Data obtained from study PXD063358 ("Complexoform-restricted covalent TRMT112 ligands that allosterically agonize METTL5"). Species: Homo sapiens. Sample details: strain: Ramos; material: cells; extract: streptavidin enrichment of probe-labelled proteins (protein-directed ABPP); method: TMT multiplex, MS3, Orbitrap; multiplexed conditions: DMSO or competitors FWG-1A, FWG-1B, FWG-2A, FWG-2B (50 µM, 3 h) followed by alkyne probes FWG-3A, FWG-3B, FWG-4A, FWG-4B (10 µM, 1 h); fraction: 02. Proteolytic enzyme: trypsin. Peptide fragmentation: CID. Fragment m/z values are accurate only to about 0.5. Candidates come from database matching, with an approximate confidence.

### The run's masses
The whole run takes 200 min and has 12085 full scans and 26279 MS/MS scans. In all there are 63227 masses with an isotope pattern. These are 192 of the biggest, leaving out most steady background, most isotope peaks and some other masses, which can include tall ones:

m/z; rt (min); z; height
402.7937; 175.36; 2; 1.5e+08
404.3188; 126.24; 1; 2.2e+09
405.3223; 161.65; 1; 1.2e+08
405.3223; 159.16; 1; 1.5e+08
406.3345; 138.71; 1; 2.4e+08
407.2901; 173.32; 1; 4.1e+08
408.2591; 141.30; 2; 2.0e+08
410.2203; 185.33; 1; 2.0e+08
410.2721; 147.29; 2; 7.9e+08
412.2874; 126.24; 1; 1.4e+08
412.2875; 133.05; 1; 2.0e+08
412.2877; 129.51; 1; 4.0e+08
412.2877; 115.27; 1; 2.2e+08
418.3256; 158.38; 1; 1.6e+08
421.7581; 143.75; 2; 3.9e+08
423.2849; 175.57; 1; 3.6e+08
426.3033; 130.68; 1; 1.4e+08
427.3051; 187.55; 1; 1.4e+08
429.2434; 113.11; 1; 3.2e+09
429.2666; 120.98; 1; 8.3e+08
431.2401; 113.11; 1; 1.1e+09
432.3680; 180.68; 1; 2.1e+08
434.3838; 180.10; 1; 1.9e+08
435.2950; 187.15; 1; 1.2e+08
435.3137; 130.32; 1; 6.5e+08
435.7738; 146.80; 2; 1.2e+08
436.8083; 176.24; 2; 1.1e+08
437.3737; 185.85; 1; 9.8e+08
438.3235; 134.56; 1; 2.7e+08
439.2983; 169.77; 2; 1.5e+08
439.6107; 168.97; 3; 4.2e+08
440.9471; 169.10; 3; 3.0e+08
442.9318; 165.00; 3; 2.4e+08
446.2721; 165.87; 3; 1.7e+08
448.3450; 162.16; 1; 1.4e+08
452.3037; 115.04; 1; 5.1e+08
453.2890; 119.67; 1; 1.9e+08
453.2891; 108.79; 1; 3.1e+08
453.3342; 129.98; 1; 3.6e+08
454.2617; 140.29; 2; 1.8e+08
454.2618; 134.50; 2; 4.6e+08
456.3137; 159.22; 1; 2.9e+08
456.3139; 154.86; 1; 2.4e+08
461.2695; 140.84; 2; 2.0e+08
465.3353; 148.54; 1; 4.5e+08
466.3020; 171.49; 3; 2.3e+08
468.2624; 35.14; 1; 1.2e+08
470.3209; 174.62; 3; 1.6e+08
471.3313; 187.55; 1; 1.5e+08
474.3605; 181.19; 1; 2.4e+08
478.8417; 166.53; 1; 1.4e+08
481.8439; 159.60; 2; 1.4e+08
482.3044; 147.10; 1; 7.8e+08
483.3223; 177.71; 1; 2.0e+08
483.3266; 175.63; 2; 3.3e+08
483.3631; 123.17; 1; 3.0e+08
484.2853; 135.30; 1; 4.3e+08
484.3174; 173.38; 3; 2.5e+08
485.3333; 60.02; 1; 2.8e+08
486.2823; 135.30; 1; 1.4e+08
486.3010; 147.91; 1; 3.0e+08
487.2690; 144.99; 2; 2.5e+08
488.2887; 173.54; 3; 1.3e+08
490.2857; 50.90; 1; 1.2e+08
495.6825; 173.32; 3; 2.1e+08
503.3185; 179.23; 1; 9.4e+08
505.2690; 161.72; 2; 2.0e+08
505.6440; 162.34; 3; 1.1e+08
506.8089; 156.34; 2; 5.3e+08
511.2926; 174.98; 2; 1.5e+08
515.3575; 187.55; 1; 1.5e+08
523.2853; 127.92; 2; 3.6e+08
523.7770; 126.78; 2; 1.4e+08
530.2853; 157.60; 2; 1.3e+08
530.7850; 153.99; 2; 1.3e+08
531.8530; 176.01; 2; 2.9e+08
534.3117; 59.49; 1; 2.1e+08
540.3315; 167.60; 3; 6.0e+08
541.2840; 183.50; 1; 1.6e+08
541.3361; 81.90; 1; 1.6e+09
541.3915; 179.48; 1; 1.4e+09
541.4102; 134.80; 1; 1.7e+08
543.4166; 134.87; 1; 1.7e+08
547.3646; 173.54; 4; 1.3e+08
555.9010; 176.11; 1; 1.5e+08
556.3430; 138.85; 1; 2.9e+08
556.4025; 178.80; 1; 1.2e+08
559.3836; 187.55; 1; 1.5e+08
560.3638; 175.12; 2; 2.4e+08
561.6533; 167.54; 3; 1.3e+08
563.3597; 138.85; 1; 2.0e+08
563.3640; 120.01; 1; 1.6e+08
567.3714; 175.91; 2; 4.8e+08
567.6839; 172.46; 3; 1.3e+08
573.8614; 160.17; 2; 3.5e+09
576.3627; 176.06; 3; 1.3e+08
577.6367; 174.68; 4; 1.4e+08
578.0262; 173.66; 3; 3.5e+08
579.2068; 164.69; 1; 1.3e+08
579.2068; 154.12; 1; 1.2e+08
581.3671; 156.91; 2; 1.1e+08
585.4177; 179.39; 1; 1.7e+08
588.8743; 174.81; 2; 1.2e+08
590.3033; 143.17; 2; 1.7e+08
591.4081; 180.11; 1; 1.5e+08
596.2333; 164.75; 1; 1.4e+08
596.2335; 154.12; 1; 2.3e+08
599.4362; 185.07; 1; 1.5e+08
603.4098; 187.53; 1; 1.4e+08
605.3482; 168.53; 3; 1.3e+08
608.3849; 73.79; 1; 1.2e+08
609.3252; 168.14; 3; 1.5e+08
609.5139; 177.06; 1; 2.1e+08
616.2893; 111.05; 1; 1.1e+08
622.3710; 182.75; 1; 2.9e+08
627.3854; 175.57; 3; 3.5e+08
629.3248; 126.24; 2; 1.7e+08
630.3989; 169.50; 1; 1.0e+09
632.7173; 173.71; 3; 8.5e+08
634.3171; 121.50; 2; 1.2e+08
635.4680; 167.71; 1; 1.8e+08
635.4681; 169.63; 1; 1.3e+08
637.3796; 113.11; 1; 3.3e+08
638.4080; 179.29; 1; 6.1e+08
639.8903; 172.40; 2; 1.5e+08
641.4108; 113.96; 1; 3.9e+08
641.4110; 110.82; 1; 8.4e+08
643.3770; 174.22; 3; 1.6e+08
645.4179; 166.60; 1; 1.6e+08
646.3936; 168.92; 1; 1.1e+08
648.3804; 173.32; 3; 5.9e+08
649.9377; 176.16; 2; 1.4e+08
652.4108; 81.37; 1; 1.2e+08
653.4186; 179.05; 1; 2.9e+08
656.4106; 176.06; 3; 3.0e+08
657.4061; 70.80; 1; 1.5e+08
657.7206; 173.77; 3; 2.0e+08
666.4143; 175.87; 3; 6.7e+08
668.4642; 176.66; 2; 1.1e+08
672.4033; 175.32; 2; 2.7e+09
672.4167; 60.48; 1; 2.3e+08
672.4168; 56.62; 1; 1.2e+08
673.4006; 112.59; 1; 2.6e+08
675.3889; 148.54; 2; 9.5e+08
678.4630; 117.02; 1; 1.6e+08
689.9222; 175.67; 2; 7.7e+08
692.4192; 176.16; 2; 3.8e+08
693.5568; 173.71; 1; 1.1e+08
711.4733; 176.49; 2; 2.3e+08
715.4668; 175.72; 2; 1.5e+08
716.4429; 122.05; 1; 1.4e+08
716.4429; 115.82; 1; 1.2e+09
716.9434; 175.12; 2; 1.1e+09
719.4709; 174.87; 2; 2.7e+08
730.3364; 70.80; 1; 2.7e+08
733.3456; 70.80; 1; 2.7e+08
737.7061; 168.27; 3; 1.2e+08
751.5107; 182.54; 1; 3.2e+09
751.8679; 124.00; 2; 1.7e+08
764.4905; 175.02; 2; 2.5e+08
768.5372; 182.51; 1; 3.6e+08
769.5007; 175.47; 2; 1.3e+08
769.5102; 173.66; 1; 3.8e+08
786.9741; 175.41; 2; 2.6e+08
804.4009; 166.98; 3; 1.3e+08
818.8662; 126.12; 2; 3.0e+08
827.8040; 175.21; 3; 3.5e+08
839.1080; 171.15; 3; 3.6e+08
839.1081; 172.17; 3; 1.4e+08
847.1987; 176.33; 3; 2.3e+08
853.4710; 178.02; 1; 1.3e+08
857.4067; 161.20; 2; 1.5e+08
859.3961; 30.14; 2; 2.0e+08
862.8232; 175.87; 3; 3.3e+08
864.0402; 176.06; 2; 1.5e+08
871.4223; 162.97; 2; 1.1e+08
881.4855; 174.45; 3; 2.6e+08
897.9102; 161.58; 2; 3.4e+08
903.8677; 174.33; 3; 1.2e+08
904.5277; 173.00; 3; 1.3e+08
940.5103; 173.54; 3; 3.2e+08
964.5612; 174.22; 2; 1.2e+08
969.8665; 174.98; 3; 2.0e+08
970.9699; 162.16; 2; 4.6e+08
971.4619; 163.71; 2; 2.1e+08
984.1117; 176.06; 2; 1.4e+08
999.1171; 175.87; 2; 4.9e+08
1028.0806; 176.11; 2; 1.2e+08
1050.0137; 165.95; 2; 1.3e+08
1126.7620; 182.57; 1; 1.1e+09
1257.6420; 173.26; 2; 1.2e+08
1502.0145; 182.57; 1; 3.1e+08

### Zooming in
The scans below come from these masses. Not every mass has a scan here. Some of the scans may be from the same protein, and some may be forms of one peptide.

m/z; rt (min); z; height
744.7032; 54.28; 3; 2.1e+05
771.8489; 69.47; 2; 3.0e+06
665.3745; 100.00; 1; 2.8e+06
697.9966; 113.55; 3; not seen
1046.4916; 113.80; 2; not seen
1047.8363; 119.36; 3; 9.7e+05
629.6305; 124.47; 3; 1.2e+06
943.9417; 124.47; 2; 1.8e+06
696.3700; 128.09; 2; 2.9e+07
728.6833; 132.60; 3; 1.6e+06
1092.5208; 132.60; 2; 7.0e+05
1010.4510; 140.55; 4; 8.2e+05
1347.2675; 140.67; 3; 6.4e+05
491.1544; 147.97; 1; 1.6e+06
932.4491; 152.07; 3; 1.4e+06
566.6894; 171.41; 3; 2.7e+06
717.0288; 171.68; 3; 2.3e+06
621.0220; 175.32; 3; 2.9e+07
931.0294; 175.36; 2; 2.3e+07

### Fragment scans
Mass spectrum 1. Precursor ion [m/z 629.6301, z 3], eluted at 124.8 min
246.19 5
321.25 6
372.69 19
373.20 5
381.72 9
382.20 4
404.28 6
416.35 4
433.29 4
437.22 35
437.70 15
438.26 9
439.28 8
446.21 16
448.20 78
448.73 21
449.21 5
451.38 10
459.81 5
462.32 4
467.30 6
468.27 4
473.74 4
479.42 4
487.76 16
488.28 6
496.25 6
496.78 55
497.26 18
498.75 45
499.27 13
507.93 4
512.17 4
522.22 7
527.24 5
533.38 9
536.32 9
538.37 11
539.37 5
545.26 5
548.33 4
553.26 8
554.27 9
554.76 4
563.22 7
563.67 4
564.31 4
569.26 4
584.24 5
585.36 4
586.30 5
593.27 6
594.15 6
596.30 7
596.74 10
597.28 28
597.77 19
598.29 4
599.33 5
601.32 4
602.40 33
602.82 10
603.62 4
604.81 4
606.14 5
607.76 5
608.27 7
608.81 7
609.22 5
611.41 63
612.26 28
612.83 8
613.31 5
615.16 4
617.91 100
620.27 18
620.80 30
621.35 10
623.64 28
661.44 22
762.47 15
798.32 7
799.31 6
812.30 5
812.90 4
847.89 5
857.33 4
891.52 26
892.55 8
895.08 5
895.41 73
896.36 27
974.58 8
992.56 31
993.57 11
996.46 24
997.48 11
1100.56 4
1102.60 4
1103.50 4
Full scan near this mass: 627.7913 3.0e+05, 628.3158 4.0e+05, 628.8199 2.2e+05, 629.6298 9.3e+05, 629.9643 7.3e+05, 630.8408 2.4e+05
Fragment assignments: 246.19 (y2), 381.72 (b4^2), 404.28 (b1), 448.20 (y7^2), 487.76 (b6-H2O^2), 496.78 (b6^2), 498.75 (y8^2), 522.22 (y4), 533.38 (b2), 536.32 (b7-H2O^2), 554.27 (y9-H2O^2), 623.64 (parent-H2O^3), 661.44 (b3), 762.47 (b4), 798.32 (y6), 891.52 (b5), 892.55 (b5 13C), 895.41 (y7), 896.36 (y7 13C), 974.58 (b6-H2O), 992.56 (b6), 993.57 (b6 13C), 996.46 (y8), 997.48 (y8 13C)
Match: (tmtpro)-VEQTETPEM(ox)M(ox)EAR, 0.99
Protein: DNA mismatch repair protein Msh6 (MSH6, P52701)

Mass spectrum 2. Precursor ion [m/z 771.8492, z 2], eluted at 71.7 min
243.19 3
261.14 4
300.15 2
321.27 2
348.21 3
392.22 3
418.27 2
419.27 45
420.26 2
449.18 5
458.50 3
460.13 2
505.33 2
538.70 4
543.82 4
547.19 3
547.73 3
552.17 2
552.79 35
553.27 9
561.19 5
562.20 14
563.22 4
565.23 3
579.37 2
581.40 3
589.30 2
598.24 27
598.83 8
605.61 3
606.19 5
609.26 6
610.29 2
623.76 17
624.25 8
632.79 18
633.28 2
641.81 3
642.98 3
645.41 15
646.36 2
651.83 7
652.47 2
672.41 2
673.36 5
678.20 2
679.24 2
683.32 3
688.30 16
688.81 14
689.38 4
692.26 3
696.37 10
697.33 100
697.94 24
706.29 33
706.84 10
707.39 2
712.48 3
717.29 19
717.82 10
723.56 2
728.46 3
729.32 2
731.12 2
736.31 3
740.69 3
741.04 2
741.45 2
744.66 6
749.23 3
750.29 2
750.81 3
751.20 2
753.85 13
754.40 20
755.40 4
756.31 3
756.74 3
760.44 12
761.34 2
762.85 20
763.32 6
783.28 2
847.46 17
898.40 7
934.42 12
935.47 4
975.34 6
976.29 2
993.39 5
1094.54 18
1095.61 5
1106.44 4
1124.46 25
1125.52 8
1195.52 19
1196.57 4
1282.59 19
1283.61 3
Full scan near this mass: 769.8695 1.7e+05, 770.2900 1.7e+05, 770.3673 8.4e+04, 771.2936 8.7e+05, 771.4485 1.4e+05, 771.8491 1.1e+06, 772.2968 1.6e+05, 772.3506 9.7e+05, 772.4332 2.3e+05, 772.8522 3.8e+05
Fragment assignments: 243.19 (y2-H2O), 261.14 (y2), 348.21 (y3), 419.27 (b1), 420.26 (b1 13C), 449.18 (y4), 609.26 (y5), 610.29 (y5 13C), 645.41 (b3), 646.36 (b3 13C), 696.37 (y6), 760.44 (b4), 761.34 (b4 13C), 762.85 (parent-H2O^2), 783.28 (y7), 847.46 (b5), 898.40 (y8), 934.42 (b6), 935.47 (b6 13C), 1094.54 (b7), 1095.61 (b7 13C), 1106.44 (y10-H2O), 1124.46 (y10), 1125.52 (y10 13C), 1195.52 (b8), 1196.57 (b8 13C), 1282.59 (b9), 1283.61 (b9 13C)
Match: (tmtpro)-NPEDSSC(cam)TSEI, 0.99
Protein: ADP-ribosyl cyclase/cyclic ADP-ribose hydrolase 1 (CD38, P28907)

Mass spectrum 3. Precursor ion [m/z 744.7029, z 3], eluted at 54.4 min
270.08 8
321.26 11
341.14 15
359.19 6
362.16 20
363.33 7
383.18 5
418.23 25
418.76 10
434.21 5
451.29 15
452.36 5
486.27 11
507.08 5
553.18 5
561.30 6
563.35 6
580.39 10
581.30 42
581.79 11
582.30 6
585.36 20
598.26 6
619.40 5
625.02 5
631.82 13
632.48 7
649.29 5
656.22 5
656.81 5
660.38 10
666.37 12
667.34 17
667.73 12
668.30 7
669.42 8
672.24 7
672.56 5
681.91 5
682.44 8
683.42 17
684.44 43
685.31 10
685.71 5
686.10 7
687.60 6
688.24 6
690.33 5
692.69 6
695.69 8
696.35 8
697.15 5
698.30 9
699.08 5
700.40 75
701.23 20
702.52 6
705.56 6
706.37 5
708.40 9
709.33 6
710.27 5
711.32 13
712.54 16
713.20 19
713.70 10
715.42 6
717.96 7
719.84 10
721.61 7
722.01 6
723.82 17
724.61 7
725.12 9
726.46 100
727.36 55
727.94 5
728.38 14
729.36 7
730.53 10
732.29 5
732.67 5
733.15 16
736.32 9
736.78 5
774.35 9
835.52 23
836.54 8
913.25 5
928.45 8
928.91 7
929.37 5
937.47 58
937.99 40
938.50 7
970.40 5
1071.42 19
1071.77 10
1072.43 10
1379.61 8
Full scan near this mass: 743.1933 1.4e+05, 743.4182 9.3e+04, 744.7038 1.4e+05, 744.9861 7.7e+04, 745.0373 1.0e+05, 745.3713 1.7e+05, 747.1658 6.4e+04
Fragment assignments: 270.08 (b3-H2O), 341.14 (b4-H2O), 359.19 (b4), 418.23 (y5^2), 451.29 (y1), 452.36 (y1 13C), 563.35 (y2-NH3), 580.39 (y2), 581.30 (y8^2), 598.26 (b7), 631.82 (y9^2), 660.38 (y10^2), 667.34 (y3), 690.33 (b15-H2O^2), 725.12 (y11^2), 774.35 (b17-H2O^2), 835.52 (y5), 836.54 (y5 13C), 928.45 (y16-H2O^2), 937.47 (y16^2), 970.40 (b11), 1071.42 (b12), 1379.61 (b15-H2O)
Match: (ac)-SASAPAAEGEGTPTQPASEK(tmtpro), 0.99
Protein: Protein DEK (DEK, P35659)

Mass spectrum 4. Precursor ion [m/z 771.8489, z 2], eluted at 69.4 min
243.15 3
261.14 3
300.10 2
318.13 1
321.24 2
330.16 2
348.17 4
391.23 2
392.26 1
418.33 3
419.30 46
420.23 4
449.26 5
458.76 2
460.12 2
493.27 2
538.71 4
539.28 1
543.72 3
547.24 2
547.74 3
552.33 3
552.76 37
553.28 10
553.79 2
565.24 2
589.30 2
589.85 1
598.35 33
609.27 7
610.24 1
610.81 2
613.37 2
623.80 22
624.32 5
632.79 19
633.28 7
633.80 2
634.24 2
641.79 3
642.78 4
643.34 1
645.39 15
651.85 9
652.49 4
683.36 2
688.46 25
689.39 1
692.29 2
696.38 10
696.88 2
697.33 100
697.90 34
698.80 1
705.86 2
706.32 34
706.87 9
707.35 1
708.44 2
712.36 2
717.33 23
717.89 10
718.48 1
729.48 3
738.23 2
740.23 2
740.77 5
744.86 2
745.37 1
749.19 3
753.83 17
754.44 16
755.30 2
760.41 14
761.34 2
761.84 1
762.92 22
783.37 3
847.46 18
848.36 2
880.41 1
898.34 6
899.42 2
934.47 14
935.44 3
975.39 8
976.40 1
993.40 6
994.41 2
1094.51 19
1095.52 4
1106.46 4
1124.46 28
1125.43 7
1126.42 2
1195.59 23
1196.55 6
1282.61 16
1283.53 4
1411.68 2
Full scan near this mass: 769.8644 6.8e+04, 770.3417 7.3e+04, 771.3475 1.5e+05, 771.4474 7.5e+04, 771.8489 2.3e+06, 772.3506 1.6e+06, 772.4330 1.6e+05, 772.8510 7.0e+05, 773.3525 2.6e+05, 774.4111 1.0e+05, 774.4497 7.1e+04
The same precursor as scan 2, but 2 min earlier. The peaks in common include that scan's y2, y3, y4, y5, y6, y7, y8 and y10.
Fragment assignments: 243.15 (y2-H2O), 261.14 (y2), 348.17 (y3), 391.23 (a1), 419.30 (b1), 420.23 (b1 13C), 449.26 (y4), 609.27 (y5), 610.24 (y5 13C), 645.39 (b3), 696.38 (y6), 760.41 (b4), 761.34 (b4 13C), 762.92 (parent-H2O^2), 783.37 (y7), 847.46 (b5), 848.36 (b5 13C), 898.34 (y8), 899.42 (y8 13C), 934.47 (b6), 935.44 (b6 13C), 1094.51 (b7), 1095.52 (b7 13C), 1106.46 (y10-H2O), 1124.46 (y10), 1125.43 (y10 13C), 1195.59 (b8), 1196.55 (b8 13C), 1282.61 (b9), 1283.53 (b9 13C)
Match: (tmtpro)-NPEDSSC(cam)TSEI, 0.99
Protein: ADP-ribosyl cyclase/cyclic ADP-ribose hydrolase 1 (CD38, P28907)

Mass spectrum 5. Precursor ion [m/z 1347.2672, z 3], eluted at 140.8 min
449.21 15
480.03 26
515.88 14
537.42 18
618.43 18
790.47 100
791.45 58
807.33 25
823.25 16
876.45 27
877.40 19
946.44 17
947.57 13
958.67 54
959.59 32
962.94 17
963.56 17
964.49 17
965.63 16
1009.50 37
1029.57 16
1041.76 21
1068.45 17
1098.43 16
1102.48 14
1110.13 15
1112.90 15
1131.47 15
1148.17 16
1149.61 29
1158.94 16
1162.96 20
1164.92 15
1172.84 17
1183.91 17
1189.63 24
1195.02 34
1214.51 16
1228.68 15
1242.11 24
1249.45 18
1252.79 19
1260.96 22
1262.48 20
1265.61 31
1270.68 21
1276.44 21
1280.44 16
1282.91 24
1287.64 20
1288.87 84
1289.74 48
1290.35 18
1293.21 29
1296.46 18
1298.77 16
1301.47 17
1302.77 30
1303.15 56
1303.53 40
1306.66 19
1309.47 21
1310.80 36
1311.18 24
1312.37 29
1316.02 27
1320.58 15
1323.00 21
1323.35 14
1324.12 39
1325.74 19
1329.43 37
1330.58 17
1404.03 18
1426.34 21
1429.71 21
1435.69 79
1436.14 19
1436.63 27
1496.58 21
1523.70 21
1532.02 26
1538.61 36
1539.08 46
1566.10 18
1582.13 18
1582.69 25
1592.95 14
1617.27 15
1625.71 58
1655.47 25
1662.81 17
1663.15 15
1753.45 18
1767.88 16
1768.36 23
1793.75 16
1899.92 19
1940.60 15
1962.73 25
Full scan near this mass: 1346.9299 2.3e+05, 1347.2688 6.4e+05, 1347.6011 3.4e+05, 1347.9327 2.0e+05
Fragment assignments: 480.03 (y8^2), 618.43 (y4-H2O), 790.47 (y6), 791.45 (y6 13C), 876.45 (b5), 877.40 (b5 13C), 958.67 (y8), 959.59 (y8 13C), 963.56 (b6), 1029.57 (y9), 1189.63 (b8 or y21^2), 1262.48 (b19^2), 1270.68 (b9-H2O or y11-NH3), 1287.64 (y11), 1302.77 (y23^2), 1310.80 (b20-H2O^2), 1435.69 (b10), 1496.58 (b24-H2O^2), 1539.08 (y27^2), 1582.13 (y28^2), 1767.88 (y31^2)
Match: (tmtpro)-EAELESPEVM(ox)PEEEDEDDEDGGEEAPAPGGAGK(tmtpro) picked at isotope +1, 0.90
Protein: SURP and G-patch domain-containing protein 2 (SUGP2, Q8IX01)

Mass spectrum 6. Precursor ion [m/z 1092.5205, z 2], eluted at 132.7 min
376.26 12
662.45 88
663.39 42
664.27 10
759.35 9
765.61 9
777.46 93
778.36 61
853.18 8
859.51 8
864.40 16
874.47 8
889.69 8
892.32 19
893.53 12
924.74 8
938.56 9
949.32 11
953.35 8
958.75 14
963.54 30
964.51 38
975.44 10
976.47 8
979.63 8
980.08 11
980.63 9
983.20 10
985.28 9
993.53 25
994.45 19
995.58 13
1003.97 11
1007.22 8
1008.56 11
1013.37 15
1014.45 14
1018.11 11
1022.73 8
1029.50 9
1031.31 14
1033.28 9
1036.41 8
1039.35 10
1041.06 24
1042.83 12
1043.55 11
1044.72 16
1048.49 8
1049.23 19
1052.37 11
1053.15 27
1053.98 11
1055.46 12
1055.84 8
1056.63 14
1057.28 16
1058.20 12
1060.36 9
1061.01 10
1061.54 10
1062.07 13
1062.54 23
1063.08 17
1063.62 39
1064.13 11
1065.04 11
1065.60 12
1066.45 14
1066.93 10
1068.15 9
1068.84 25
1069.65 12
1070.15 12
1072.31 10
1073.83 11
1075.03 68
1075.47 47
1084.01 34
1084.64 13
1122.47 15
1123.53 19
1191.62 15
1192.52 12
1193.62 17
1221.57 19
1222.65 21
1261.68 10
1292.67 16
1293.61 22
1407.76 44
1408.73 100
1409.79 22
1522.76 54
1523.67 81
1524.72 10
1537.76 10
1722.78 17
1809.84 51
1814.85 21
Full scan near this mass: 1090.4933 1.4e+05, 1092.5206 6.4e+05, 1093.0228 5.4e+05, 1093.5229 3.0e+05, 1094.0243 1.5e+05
Fragment assignments: 376.26 (b1), 662.45 (y5), 663.39 (y5 13C), 777.46 (y6 or b5), 864.40 (b6), 874.47 (y7-H2O), 963.54 (y8), 993.53 (b7), 994.45 (b7 13C), 1062.54 (y9), 1084.01 (parent-H2O^2), 1122.47 (b8), 1191.62 (y10), 1192.52 (y10 13C), 1193.62 (a9), 1221.57 (b9), 1292.67 (b10), 1407.76 (y12 or b11), 1522.76 (b12)
Match: (tmtpro)-ASGQESEEVADDYQPVR, 0.99
Protein: E3 ubiquitin-protein ligase RNF168 (RNF168, Q8IYW5)

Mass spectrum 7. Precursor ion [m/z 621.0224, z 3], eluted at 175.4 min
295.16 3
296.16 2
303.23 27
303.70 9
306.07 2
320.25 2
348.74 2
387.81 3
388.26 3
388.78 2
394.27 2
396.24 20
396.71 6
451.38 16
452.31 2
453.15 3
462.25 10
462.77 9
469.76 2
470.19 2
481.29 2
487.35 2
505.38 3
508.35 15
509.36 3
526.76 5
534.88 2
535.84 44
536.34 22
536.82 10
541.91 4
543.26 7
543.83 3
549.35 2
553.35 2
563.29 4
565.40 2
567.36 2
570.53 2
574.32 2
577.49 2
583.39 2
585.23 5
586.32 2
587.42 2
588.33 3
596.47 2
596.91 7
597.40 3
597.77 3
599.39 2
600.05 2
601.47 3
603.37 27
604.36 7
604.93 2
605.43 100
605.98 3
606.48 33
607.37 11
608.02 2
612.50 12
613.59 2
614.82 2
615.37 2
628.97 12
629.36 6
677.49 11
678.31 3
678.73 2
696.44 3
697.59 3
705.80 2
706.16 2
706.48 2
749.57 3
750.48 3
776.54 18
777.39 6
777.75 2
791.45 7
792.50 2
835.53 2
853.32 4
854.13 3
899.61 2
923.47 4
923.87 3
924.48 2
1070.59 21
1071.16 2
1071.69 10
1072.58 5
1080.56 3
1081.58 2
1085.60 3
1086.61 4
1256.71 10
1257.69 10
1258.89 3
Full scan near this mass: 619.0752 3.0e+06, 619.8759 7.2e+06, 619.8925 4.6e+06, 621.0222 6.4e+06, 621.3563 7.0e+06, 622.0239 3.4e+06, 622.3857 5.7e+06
Fragment assignments: 303.23 (y3^2), 396.24 (y4^2), 451.38 (y1), 452.31 (y1 13C), 462.25 (b6^2), 469.76 (y5^2), 487.35 (b2-H2O), 505.38 (b2), 508.35 (y2), 509.36 (y2 13C), 535.84 (b7^2), 605.43 (y3), 677.49 (b4), 678.31 (b4 13C), 776.54 (b5), 777.39 (b5 13C), 791.45 (y4), 792.50 (y4 13C), 1070.59 (b7), 1085.60 (y6), 1256.71 (b8), 1257.69 (b8 13C)
Match: (tmtpro)-SLTAVFM(ox)WPGK(tmtpro), 0.99
Protein: Equilibrative nucleoside transporter 1 (SLC29A1, Q99808)

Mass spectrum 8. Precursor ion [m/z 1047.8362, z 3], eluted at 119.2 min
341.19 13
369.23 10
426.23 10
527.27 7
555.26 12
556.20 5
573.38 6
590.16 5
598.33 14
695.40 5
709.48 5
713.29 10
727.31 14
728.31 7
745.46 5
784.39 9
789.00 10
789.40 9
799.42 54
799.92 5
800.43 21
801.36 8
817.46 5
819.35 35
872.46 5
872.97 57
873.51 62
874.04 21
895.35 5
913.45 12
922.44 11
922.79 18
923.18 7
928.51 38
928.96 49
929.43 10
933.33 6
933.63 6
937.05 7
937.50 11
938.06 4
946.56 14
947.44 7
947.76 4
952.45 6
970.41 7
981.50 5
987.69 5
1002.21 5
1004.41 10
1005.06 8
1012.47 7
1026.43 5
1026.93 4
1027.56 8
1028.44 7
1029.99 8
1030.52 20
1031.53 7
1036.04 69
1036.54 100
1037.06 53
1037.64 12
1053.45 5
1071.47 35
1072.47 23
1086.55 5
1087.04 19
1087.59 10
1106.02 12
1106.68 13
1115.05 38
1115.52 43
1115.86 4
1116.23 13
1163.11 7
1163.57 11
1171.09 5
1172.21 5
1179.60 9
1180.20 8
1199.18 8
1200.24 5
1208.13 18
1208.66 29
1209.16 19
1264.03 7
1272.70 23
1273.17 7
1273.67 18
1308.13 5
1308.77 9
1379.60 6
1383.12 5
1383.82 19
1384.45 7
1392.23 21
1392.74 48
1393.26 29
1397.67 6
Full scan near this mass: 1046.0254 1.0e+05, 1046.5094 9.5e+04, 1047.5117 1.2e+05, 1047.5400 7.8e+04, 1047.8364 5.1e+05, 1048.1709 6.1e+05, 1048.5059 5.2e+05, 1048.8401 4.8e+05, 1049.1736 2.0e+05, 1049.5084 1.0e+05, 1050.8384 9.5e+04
Relative to scan 3, this peptide measures about 909.40 Da heavier. Shared peaks include that scan's b7, b11 and b12. Shifted by that mass, divided by the ion's charge: that scan's y8^2 to 1036.04 (y16^2 here), y10^2 to 1115.52 (y18^2 here), y11^2 to 1179.60 (y19^2 here), y16^2 to 1392.23 (y24^2 here).
Fragment assignments: 341.19 (b4-H2O), 426.23 (y4), 527.27 (b6), 555.26 (y5-H2O), 556.20 (y5-H2O 13C), 573.38 (y5), 598.33 (b7), 727.31 (b8), 728.31 (b8 13C), 745.46 (y10^2), 784.39 (b9), 789.00 (y11^2), 799.42 (y7), 895.35 (b10-H2O), 913.45 (b10), 928.51 (y8), 937.05 (y14^2), 970.41 (b11), 987.69 (y15^2), 1036.04 (y16^2), 1053.45 (b12-H2O), 1071.47 (b12), 1072.47 (b12 13C), 1087.04 (y17^2), 1115.52 (y18^2), 1179.60 (y19^2), 1208.13 (y20^2), 1272.70 (y21^2), 1308.13 (y22^2), 1379.60 (b15-H2O), 1392.23 (y24^2), 1397.67 (b15)
Match: (ac)-SASAPAAEGEGTPTQPASEK(tmtpro)EPEM(ox)PGPR, 0.99
Protein: Protein DEK (DEK, P35659)

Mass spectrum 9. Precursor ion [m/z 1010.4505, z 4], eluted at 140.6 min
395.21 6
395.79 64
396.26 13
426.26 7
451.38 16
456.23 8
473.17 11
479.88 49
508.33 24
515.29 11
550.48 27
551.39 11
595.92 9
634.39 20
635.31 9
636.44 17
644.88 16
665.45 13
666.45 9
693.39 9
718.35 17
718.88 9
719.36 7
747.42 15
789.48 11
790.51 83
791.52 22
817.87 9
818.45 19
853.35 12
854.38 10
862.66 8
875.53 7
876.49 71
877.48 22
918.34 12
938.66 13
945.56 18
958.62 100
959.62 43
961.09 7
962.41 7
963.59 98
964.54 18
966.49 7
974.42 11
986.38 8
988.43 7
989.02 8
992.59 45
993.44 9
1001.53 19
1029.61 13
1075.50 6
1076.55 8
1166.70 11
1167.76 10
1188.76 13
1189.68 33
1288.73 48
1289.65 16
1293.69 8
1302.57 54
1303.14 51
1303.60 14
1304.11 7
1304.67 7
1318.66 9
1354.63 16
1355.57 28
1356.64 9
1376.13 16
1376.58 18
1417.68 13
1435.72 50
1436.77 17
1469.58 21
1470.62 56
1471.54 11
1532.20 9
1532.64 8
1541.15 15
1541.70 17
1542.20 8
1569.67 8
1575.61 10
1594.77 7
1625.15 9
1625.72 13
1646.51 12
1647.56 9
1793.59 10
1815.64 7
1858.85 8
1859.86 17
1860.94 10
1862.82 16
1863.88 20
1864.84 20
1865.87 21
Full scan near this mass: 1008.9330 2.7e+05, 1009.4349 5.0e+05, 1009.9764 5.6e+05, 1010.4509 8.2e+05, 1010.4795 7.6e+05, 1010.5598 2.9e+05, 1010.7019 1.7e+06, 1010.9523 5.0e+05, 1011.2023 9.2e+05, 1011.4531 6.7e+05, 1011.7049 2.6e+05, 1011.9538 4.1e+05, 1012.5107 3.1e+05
Fragment assignments: 395.79 (y6^2), 451.38 (y1), 479.88 (y8^2), 508.33 (y2), 634.39 (b3), 635.31 (b3 13C), 636.44 (y4), 693.39 (y5), 747.42 (b4), 790.51 (y6), 791.52 (y6 13C), 876.49 (b5), 877.48 (b5 13C), 938.66 (y17^2), 945.56 (b6-H2O), 958.62 (y8), 959.62 (y8 13C), 963.59 (b6), 964.54 (b6 13C), 1029.61 (y9), 1189.68 (b8 or y21^2), 1288.73 (b9), 1289.65 (b9 13C), 1293.69 (y23-H2O^2), 1302.57 (y23^2), 1376.13 (y24^2), 1417.68 (b10-H2O), 1435.72 (b10), 1436.77 (b10 13C), 1532.20 (b25-H2O^2), 1541.15 (b25^2), 1625.15 (b27^2), 1858.85 (y17-NH3)
Match: (tmtpro)-EAELESPEVM(ox)PEEEDEDDEDGGEEAPAPGGAGK(tmtpro), 0.99
Protein: SURP and G-patch domain-containing protein 2 (SUGP2, Q8IX01)

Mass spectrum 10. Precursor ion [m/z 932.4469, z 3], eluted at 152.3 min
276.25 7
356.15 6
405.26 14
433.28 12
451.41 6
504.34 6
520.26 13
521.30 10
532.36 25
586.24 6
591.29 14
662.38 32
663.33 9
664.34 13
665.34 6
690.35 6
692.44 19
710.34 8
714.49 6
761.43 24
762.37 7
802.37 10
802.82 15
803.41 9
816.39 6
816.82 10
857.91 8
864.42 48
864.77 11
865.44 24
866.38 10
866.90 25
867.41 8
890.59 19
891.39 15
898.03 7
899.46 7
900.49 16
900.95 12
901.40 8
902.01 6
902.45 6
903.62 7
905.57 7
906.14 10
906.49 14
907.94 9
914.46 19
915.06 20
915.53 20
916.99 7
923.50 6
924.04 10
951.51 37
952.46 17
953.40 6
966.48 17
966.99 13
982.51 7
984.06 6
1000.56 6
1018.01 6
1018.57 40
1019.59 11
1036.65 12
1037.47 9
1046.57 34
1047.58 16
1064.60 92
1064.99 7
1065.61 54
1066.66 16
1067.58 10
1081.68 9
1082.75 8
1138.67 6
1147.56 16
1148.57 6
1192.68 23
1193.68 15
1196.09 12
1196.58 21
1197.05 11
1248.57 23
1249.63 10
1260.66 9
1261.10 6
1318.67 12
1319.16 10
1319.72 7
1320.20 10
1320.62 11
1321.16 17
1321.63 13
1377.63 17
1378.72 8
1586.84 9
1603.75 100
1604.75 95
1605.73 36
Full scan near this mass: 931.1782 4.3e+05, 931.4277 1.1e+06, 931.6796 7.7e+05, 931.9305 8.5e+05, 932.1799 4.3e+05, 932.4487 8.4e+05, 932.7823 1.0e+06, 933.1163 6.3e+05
Fragment assignments: 276.25 (y2), 405.26 (y3), 520.26 (y4), 591.29 (y5), 662.38 (y6), 663.33 (y6 13C), 761.43 (y7), 762.37 (y7 13C), 802.37 (y14^2), 890.59 (y8), 1000.56 (y9-H2O), 1018.01 (b15^2), 1018.57 (y9), 1019.59 (y9 13C), 1138.67 (b18^2), 1147.56 (y10), 1148.57 (y10 13C), 1192.68 (b8), 1193.68 (b8 13C), 1248.57 (y11), 1249.63 (y11 13C), 1260.66 (b20^2), 1377.63 (y12), 1378.72 (y12 13C), 1603.75 (y14), 1604.75 (y14 13C)
Match: QVC(cam)GDSIK(tmtpro)PEETEQEVAADETR, 0.99
Protein: Target of EGR1 protein 1 (TOE1, Q96GM8)

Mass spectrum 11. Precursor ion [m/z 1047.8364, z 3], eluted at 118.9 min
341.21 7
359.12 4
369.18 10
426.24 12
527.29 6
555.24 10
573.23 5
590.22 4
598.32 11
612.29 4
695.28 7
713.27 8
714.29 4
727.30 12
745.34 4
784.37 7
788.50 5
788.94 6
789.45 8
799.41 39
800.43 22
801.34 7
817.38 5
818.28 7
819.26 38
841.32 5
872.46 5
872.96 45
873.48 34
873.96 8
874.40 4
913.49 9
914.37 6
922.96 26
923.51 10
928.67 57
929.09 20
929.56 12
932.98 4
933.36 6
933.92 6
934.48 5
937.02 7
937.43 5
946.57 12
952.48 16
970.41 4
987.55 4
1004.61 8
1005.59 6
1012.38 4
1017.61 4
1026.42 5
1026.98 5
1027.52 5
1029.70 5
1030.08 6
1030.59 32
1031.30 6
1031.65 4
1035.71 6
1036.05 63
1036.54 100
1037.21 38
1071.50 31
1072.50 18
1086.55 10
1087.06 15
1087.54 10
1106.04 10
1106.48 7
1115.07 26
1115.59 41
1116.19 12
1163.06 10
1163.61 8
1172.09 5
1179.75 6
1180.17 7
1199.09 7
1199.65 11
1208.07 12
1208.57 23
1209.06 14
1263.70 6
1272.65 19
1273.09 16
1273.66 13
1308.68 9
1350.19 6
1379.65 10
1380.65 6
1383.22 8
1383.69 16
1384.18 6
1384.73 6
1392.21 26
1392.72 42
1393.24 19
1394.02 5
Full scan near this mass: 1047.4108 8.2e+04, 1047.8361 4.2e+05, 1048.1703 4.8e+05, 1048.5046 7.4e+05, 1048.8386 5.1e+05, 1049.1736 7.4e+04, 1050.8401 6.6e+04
The same precursor as scan 8 and at about the same time. Recurring here: scan 8's y15^2, y16^2, y17^2, y18^2, y19^2, y20^2, y21^2 and y24^2.
Fragment assignments: 341.21 (b4-H2O), 359.12 (b4), 426.24 (y4), 527.29 (b6), 555.24 (y5-H2O), 573.23 (y5), 598.32 (b7), 727.30 (b8), 784.37 (b9), 799.41 (y7), 800.43 (y7 13C), 913.49 (b10), 914.37 (b10 13C), 928.67 (y8 or y24^3), 937.02 (y14^2), 952.48 (b11-H2O or y25^3), 970.41 (b11), 987.55 (y15^2), 1036.05 (y16^2), 1071.50 (b12), 1072.50 (b12 13C), 1086.55 (y17^2), 1106.04 (y18-H2O^2), 1115.07 (y18^2), 1163.06 (b21-H2O^2), 1172.09 (b21^2), 1179.75 (y19^2), 1208.57 (y20^2), 1272.65 (y21^2), 1379.65 (b15-H2O), 1383.22 (y24-H2O^2), 1392.21 (y24^2)
Match: (ac)-SASAPAAEGEGTPTQPASEK(tmtpro)EPEM(ox)PGPR, 0.99
Protein: Protein DEK (DEK, P35659)

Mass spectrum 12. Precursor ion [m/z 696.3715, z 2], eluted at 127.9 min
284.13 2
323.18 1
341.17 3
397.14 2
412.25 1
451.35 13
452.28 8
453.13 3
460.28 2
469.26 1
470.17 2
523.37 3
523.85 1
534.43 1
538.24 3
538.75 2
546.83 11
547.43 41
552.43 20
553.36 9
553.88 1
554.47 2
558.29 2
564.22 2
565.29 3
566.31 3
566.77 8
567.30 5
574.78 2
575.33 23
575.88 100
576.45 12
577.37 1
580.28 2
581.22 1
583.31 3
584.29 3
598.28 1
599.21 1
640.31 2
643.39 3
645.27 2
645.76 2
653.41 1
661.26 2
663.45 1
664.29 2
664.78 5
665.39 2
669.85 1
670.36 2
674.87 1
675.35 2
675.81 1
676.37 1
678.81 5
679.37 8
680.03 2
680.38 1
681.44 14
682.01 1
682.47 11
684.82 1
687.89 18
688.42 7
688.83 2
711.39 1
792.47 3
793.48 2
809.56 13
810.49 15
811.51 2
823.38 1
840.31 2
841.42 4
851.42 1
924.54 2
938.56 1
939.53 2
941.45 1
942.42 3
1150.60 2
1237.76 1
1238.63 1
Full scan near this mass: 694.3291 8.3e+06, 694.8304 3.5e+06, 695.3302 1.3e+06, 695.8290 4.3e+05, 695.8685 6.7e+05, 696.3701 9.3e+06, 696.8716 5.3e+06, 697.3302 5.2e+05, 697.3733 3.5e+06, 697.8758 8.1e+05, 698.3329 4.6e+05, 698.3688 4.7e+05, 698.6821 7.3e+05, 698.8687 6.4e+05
Fragment assignments: 451.35 (y1), 546.83 (y7^2), 552.43 (y2), 553.36 (y2 13C), 565.29 (b6-H2O), 575.33 (y8^2), 583.31 (b6), 681.44 (y3), 792.47 (y4-NH3), 809.56 (y4)
Match: LEGPGEQETK(tmtpro), 0.99
Protein: Equilibrative nucleoside transporter 1 (SLC29A1, Q99808)

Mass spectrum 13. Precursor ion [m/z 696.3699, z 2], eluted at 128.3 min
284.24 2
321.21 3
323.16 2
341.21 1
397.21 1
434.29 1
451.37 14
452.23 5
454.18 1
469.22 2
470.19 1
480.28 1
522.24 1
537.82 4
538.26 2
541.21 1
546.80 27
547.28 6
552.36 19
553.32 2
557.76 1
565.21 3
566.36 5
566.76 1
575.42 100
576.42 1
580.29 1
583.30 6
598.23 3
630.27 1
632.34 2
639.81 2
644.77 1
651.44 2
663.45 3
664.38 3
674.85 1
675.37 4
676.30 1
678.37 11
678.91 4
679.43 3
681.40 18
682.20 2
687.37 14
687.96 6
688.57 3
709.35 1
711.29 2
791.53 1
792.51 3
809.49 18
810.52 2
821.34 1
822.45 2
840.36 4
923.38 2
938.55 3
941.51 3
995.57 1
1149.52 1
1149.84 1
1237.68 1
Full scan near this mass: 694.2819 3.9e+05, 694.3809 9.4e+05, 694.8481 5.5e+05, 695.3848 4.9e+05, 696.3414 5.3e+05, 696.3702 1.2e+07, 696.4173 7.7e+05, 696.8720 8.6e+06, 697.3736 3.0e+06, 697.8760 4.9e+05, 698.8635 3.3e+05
The same precursor as scan 12 and at about the same time. The peaks in common include that scan's b6, y1, y2, y3, y4, y7^2 and y8^2.
Fragment assignments: 451.37 (y1), 452.23 (y1 13C), 537.82 (y7-H2O^2), 546.80 (y7^2), 552.36 (y2), 553.32 (y2 13C), 565.21 (b6-H2O), 575.42 (y8^2), 583.30 (b6), 663.45 (y3-H2O), 681.40 (y3), 687.37 (parent-H2O^2), 711.29 (b7), 792.51 (y4-NH3), 809.49 (y4), 810.52 (y4 13C), 840.36 (b8), 938.55 (y5), 941.51 (b9)
Match: LEGPGEQETK(tmtpro), 0.99
Protein: Equilibrative nucleoside transporter 1 (SLC29A1, Q99808)

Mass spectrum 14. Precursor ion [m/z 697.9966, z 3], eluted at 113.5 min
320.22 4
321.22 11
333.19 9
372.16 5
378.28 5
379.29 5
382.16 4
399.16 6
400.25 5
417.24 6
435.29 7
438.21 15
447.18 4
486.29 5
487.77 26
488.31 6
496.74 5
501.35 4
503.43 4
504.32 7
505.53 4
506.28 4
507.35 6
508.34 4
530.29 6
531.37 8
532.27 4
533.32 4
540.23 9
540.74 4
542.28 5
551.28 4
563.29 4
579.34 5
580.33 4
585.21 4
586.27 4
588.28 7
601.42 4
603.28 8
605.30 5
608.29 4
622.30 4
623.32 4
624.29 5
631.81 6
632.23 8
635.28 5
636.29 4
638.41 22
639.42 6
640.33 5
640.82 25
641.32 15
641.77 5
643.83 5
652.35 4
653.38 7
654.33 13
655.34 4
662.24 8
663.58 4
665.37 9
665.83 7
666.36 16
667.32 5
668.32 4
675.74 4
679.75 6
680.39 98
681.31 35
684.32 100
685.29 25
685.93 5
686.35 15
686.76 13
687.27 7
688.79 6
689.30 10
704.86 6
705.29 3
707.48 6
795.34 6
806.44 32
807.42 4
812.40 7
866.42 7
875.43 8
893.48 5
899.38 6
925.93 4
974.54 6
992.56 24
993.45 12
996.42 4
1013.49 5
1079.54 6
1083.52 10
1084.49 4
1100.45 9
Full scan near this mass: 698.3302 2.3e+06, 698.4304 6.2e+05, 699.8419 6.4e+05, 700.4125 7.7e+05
Fragment assignments: 372.16 (y3), 486.29 (y4), 540.23 (b8^2), 563.29 (b2), 640.82 (b10^2), 666.36 (y6-H2O), 684.32 (y6), 685.29 (y6 13C), 689.30 (b4-H2O), 707.48 (b4), 806.44 (b5), 807.42 (b5 13C), 812.40 (y7), 893.48 (b6), 899.38 (y8), 992.56 (b7), 993.45 (b7 13C), 1013.49 (y9), 1079.54 (b8), 1083.52 (y10-NH3), 1084.49 (y10-NH3 13C), 1100.45 (y10)
Match: (tmtpro)-EESGVSVSNSQPTNESH, 0.99
Protein: Equilibrative nucleoside transporter 1 (SLC29A1, Q99808)

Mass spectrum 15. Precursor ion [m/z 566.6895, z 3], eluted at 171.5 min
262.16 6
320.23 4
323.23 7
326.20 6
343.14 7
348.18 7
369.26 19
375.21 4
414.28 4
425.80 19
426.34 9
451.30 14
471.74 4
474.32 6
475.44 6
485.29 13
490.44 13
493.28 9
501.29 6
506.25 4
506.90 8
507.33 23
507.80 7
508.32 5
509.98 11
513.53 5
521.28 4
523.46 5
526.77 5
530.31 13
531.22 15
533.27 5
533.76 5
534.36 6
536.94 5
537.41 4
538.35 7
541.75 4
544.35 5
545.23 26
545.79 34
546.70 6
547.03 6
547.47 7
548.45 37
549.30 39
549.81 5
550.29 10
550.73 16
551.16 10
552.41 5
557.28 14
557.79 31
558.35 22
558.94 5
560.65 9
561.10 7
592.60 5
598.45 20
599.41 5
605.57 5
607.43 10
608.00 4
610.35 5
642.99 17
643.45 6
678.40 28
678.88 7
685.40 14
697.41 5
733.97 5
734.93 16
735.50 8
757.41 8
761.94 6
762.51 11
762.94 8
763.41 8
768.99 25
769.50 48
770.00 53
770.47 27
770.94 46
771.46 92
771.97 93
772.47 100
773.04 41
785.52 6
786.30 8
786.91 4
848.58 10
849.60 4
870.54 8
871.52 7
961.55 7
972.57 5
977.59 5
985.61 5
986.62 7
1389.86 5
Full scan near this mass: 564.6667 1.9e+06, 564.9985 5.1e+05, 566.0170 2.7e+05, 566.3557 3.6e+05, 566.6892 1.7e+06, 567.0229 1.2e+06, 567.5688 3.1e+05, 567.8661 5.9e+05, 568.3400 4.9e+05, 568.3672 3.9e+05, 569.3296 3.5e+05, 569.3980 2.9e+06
Fragment assignments: 326.20 (y3-NH3), 369.26 (b1^2), 414.28 (y4), 425.80 (b2^2), 485.29 (y5), 507.33 (b3^2), 550.73 (b4^2), 560.65 (parent-H2O^3), 598.45 (y6), 599.41 (y6 13C), 607.43 (b5^2), 642.99 (b6^2), 678.40 (b7^2), 685.40 (y7), 762.51 (b9^2), 848.58 (y8), 849.60 (y8 13C), 961.55 (y9), 985.61 (a3)
Match: (tmtpro)-K(tmtpro)LYSIAAPAR, 0.90
Protein: Lysophosphatidylserine lipase ABHD12 (ABHD12, Q8N2K0)

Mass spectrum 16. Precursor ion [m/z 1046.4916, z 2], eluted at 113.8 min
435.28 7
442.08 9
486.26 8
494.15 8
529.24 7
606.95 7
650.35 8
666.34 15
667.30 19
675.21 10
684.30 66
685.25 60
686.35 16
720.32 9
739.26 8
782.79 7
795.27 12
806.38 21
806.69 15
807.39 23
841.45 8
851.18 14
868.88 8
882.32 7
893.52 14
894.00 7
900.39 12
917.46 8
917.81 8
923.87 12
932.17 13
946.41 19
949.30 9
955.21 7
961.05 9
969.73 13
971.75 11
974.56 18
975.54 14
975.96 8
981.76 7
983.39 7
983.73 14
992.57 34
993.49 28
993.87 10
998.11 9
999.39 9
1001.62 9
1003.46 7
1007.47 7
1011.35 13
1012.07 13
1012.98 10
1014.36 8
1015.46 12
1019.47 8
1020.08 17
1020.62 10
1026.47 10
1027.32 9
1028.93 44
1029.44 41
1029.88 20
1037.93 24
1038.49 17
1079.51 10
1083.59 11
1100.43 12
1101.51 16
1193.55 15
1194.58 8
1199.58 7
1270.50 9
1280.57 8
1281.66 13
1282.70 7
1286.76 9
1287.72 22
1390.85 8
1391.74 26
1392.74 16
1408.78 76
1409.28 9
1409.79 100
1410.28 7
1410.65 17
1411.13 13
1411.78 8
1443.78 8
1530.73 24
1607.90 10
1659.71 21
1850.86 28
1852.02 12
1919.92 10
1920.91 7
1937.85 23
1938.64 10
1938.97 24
Same neutral mass as scan 14, in a different charge state and at about the same time. The peaks in common include scan 14's b5, b6, b7, b8, y4, y6 and y10.
Fragment assignments: 486.26 (y4), 650.35 (b3), 666.34 (y6-H2O), 667.30 (y6-NH3), 684.30 (y6), 795.27 (y7-NH3), 806.38 (b5), 882.32 (y8-NH3), 893.52 (b6), 974.56 (b7-H2O), 992.57 (b7), 1079.51 (b8), 1100.43 (y10), 1193.55 (b9), 1194.58 (b9 13C), 1199.58 (y11), 1280.57 (b10), 1286.76 (y12), 1390.85 (b11-H2O), 1391.74 (b11-NH3), 1392.74 (b11-NH3 13C), 1408.78 (b11), 1919.92 (b16-NH3), 1920.91 (b16-NH3 13C)
Match: (tmtpro)-EESGVSVSNSQPTNESH, 0.99
Protein: Equilibrative nucleoside transporter 1 (SLC29A1, Q99808)

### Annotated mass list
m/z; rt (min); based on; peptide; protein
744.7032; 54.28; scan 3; (ac)-SASAPAAEGEGTPTQPASEK(tmtpro); DEK
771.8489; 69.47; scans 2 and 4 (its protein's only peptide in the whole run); (tmtpro)-NPEDSSC(cam)TSEI; CD38 (rests on one peptide)
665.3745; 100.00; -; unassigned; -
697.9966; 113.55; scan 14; (tmtpro)-EESGVSVSNSQPTNESH; SLC29A1
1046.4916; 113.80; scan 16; (tmtpro)-EESGVSVSNSQPTNESH; SLC29A1
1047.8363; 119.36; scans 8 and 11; (ac)-SASAPAAEGEGTPTQPASEK(tmtpro)EPEM(ox)PGPR; DEK
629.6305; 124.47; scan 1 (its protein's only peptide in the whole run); (tmtpro)-VEQTETPEM(ox)M(ox)EAR; MSH6 (rests on one peptide)
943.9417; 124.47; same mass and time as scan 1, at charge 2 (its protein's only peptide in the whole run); (tmtpro)-VEQTETPEM(ox)M(ox)EAR; MSH6 (rests on one peptide)
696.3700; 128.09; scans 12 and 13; LEGPGEQETK(tmtpro); SLC29A1
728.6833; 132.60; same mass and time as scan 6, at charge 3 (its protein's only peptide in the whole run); (tmtpro)-ASGQESEEVADDYQPVR; RNF168 (rests on one peptide)
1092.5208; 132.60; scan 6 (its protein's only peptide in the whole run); (tmtpro)-ASGQESEEVADDYQPVR; RNF168 (rests on one peptide)
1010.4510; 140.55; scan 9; (tmtpro)-EAELESPEVM(ox)PEEEDEDDEDGGEEAPAPGGAGK(tmtpro); SUGP2
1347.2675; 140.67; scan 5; (tmtpro)-EAELESPEVM(ox)PEEEDEDDEDGGEEAPAPGGAGK(tmtpro) picked at isotope +1; SUGP2
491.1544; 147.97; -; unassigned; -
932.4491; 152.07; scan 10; QVC(cam)GDSIK(tmtpro)PEETEQEVAADETR; TOE1
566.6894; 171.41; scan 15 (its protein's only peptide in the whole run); (tmtpro)-K(tmtpro)LYSIAAPAR; ABHD12 (rests on one peptide)
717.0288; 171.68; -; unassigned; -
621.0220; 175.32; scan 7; (tmtpro)-SLTAVFM(ox)WPGK(tmtpro); SLC29A1
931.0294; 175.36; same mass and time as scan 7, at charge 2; (tmtpro)-SLTAVFM(ox)WPGK(tmtpro); SLC29A1

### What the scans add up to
- Scans 3, 8 and 11: 2 peptides of Protein DEK (DEK, P35659). These scans cover residues 2-29 of its 375 residues.
- Scans 7, 12, 13, 14 and 16: 3 peptides of Equilibrative nucleoside transporter 1 (SLC29A1, Q99808). These scans cover residues 240-249, 264-280 and 346-356 of its 456 residues.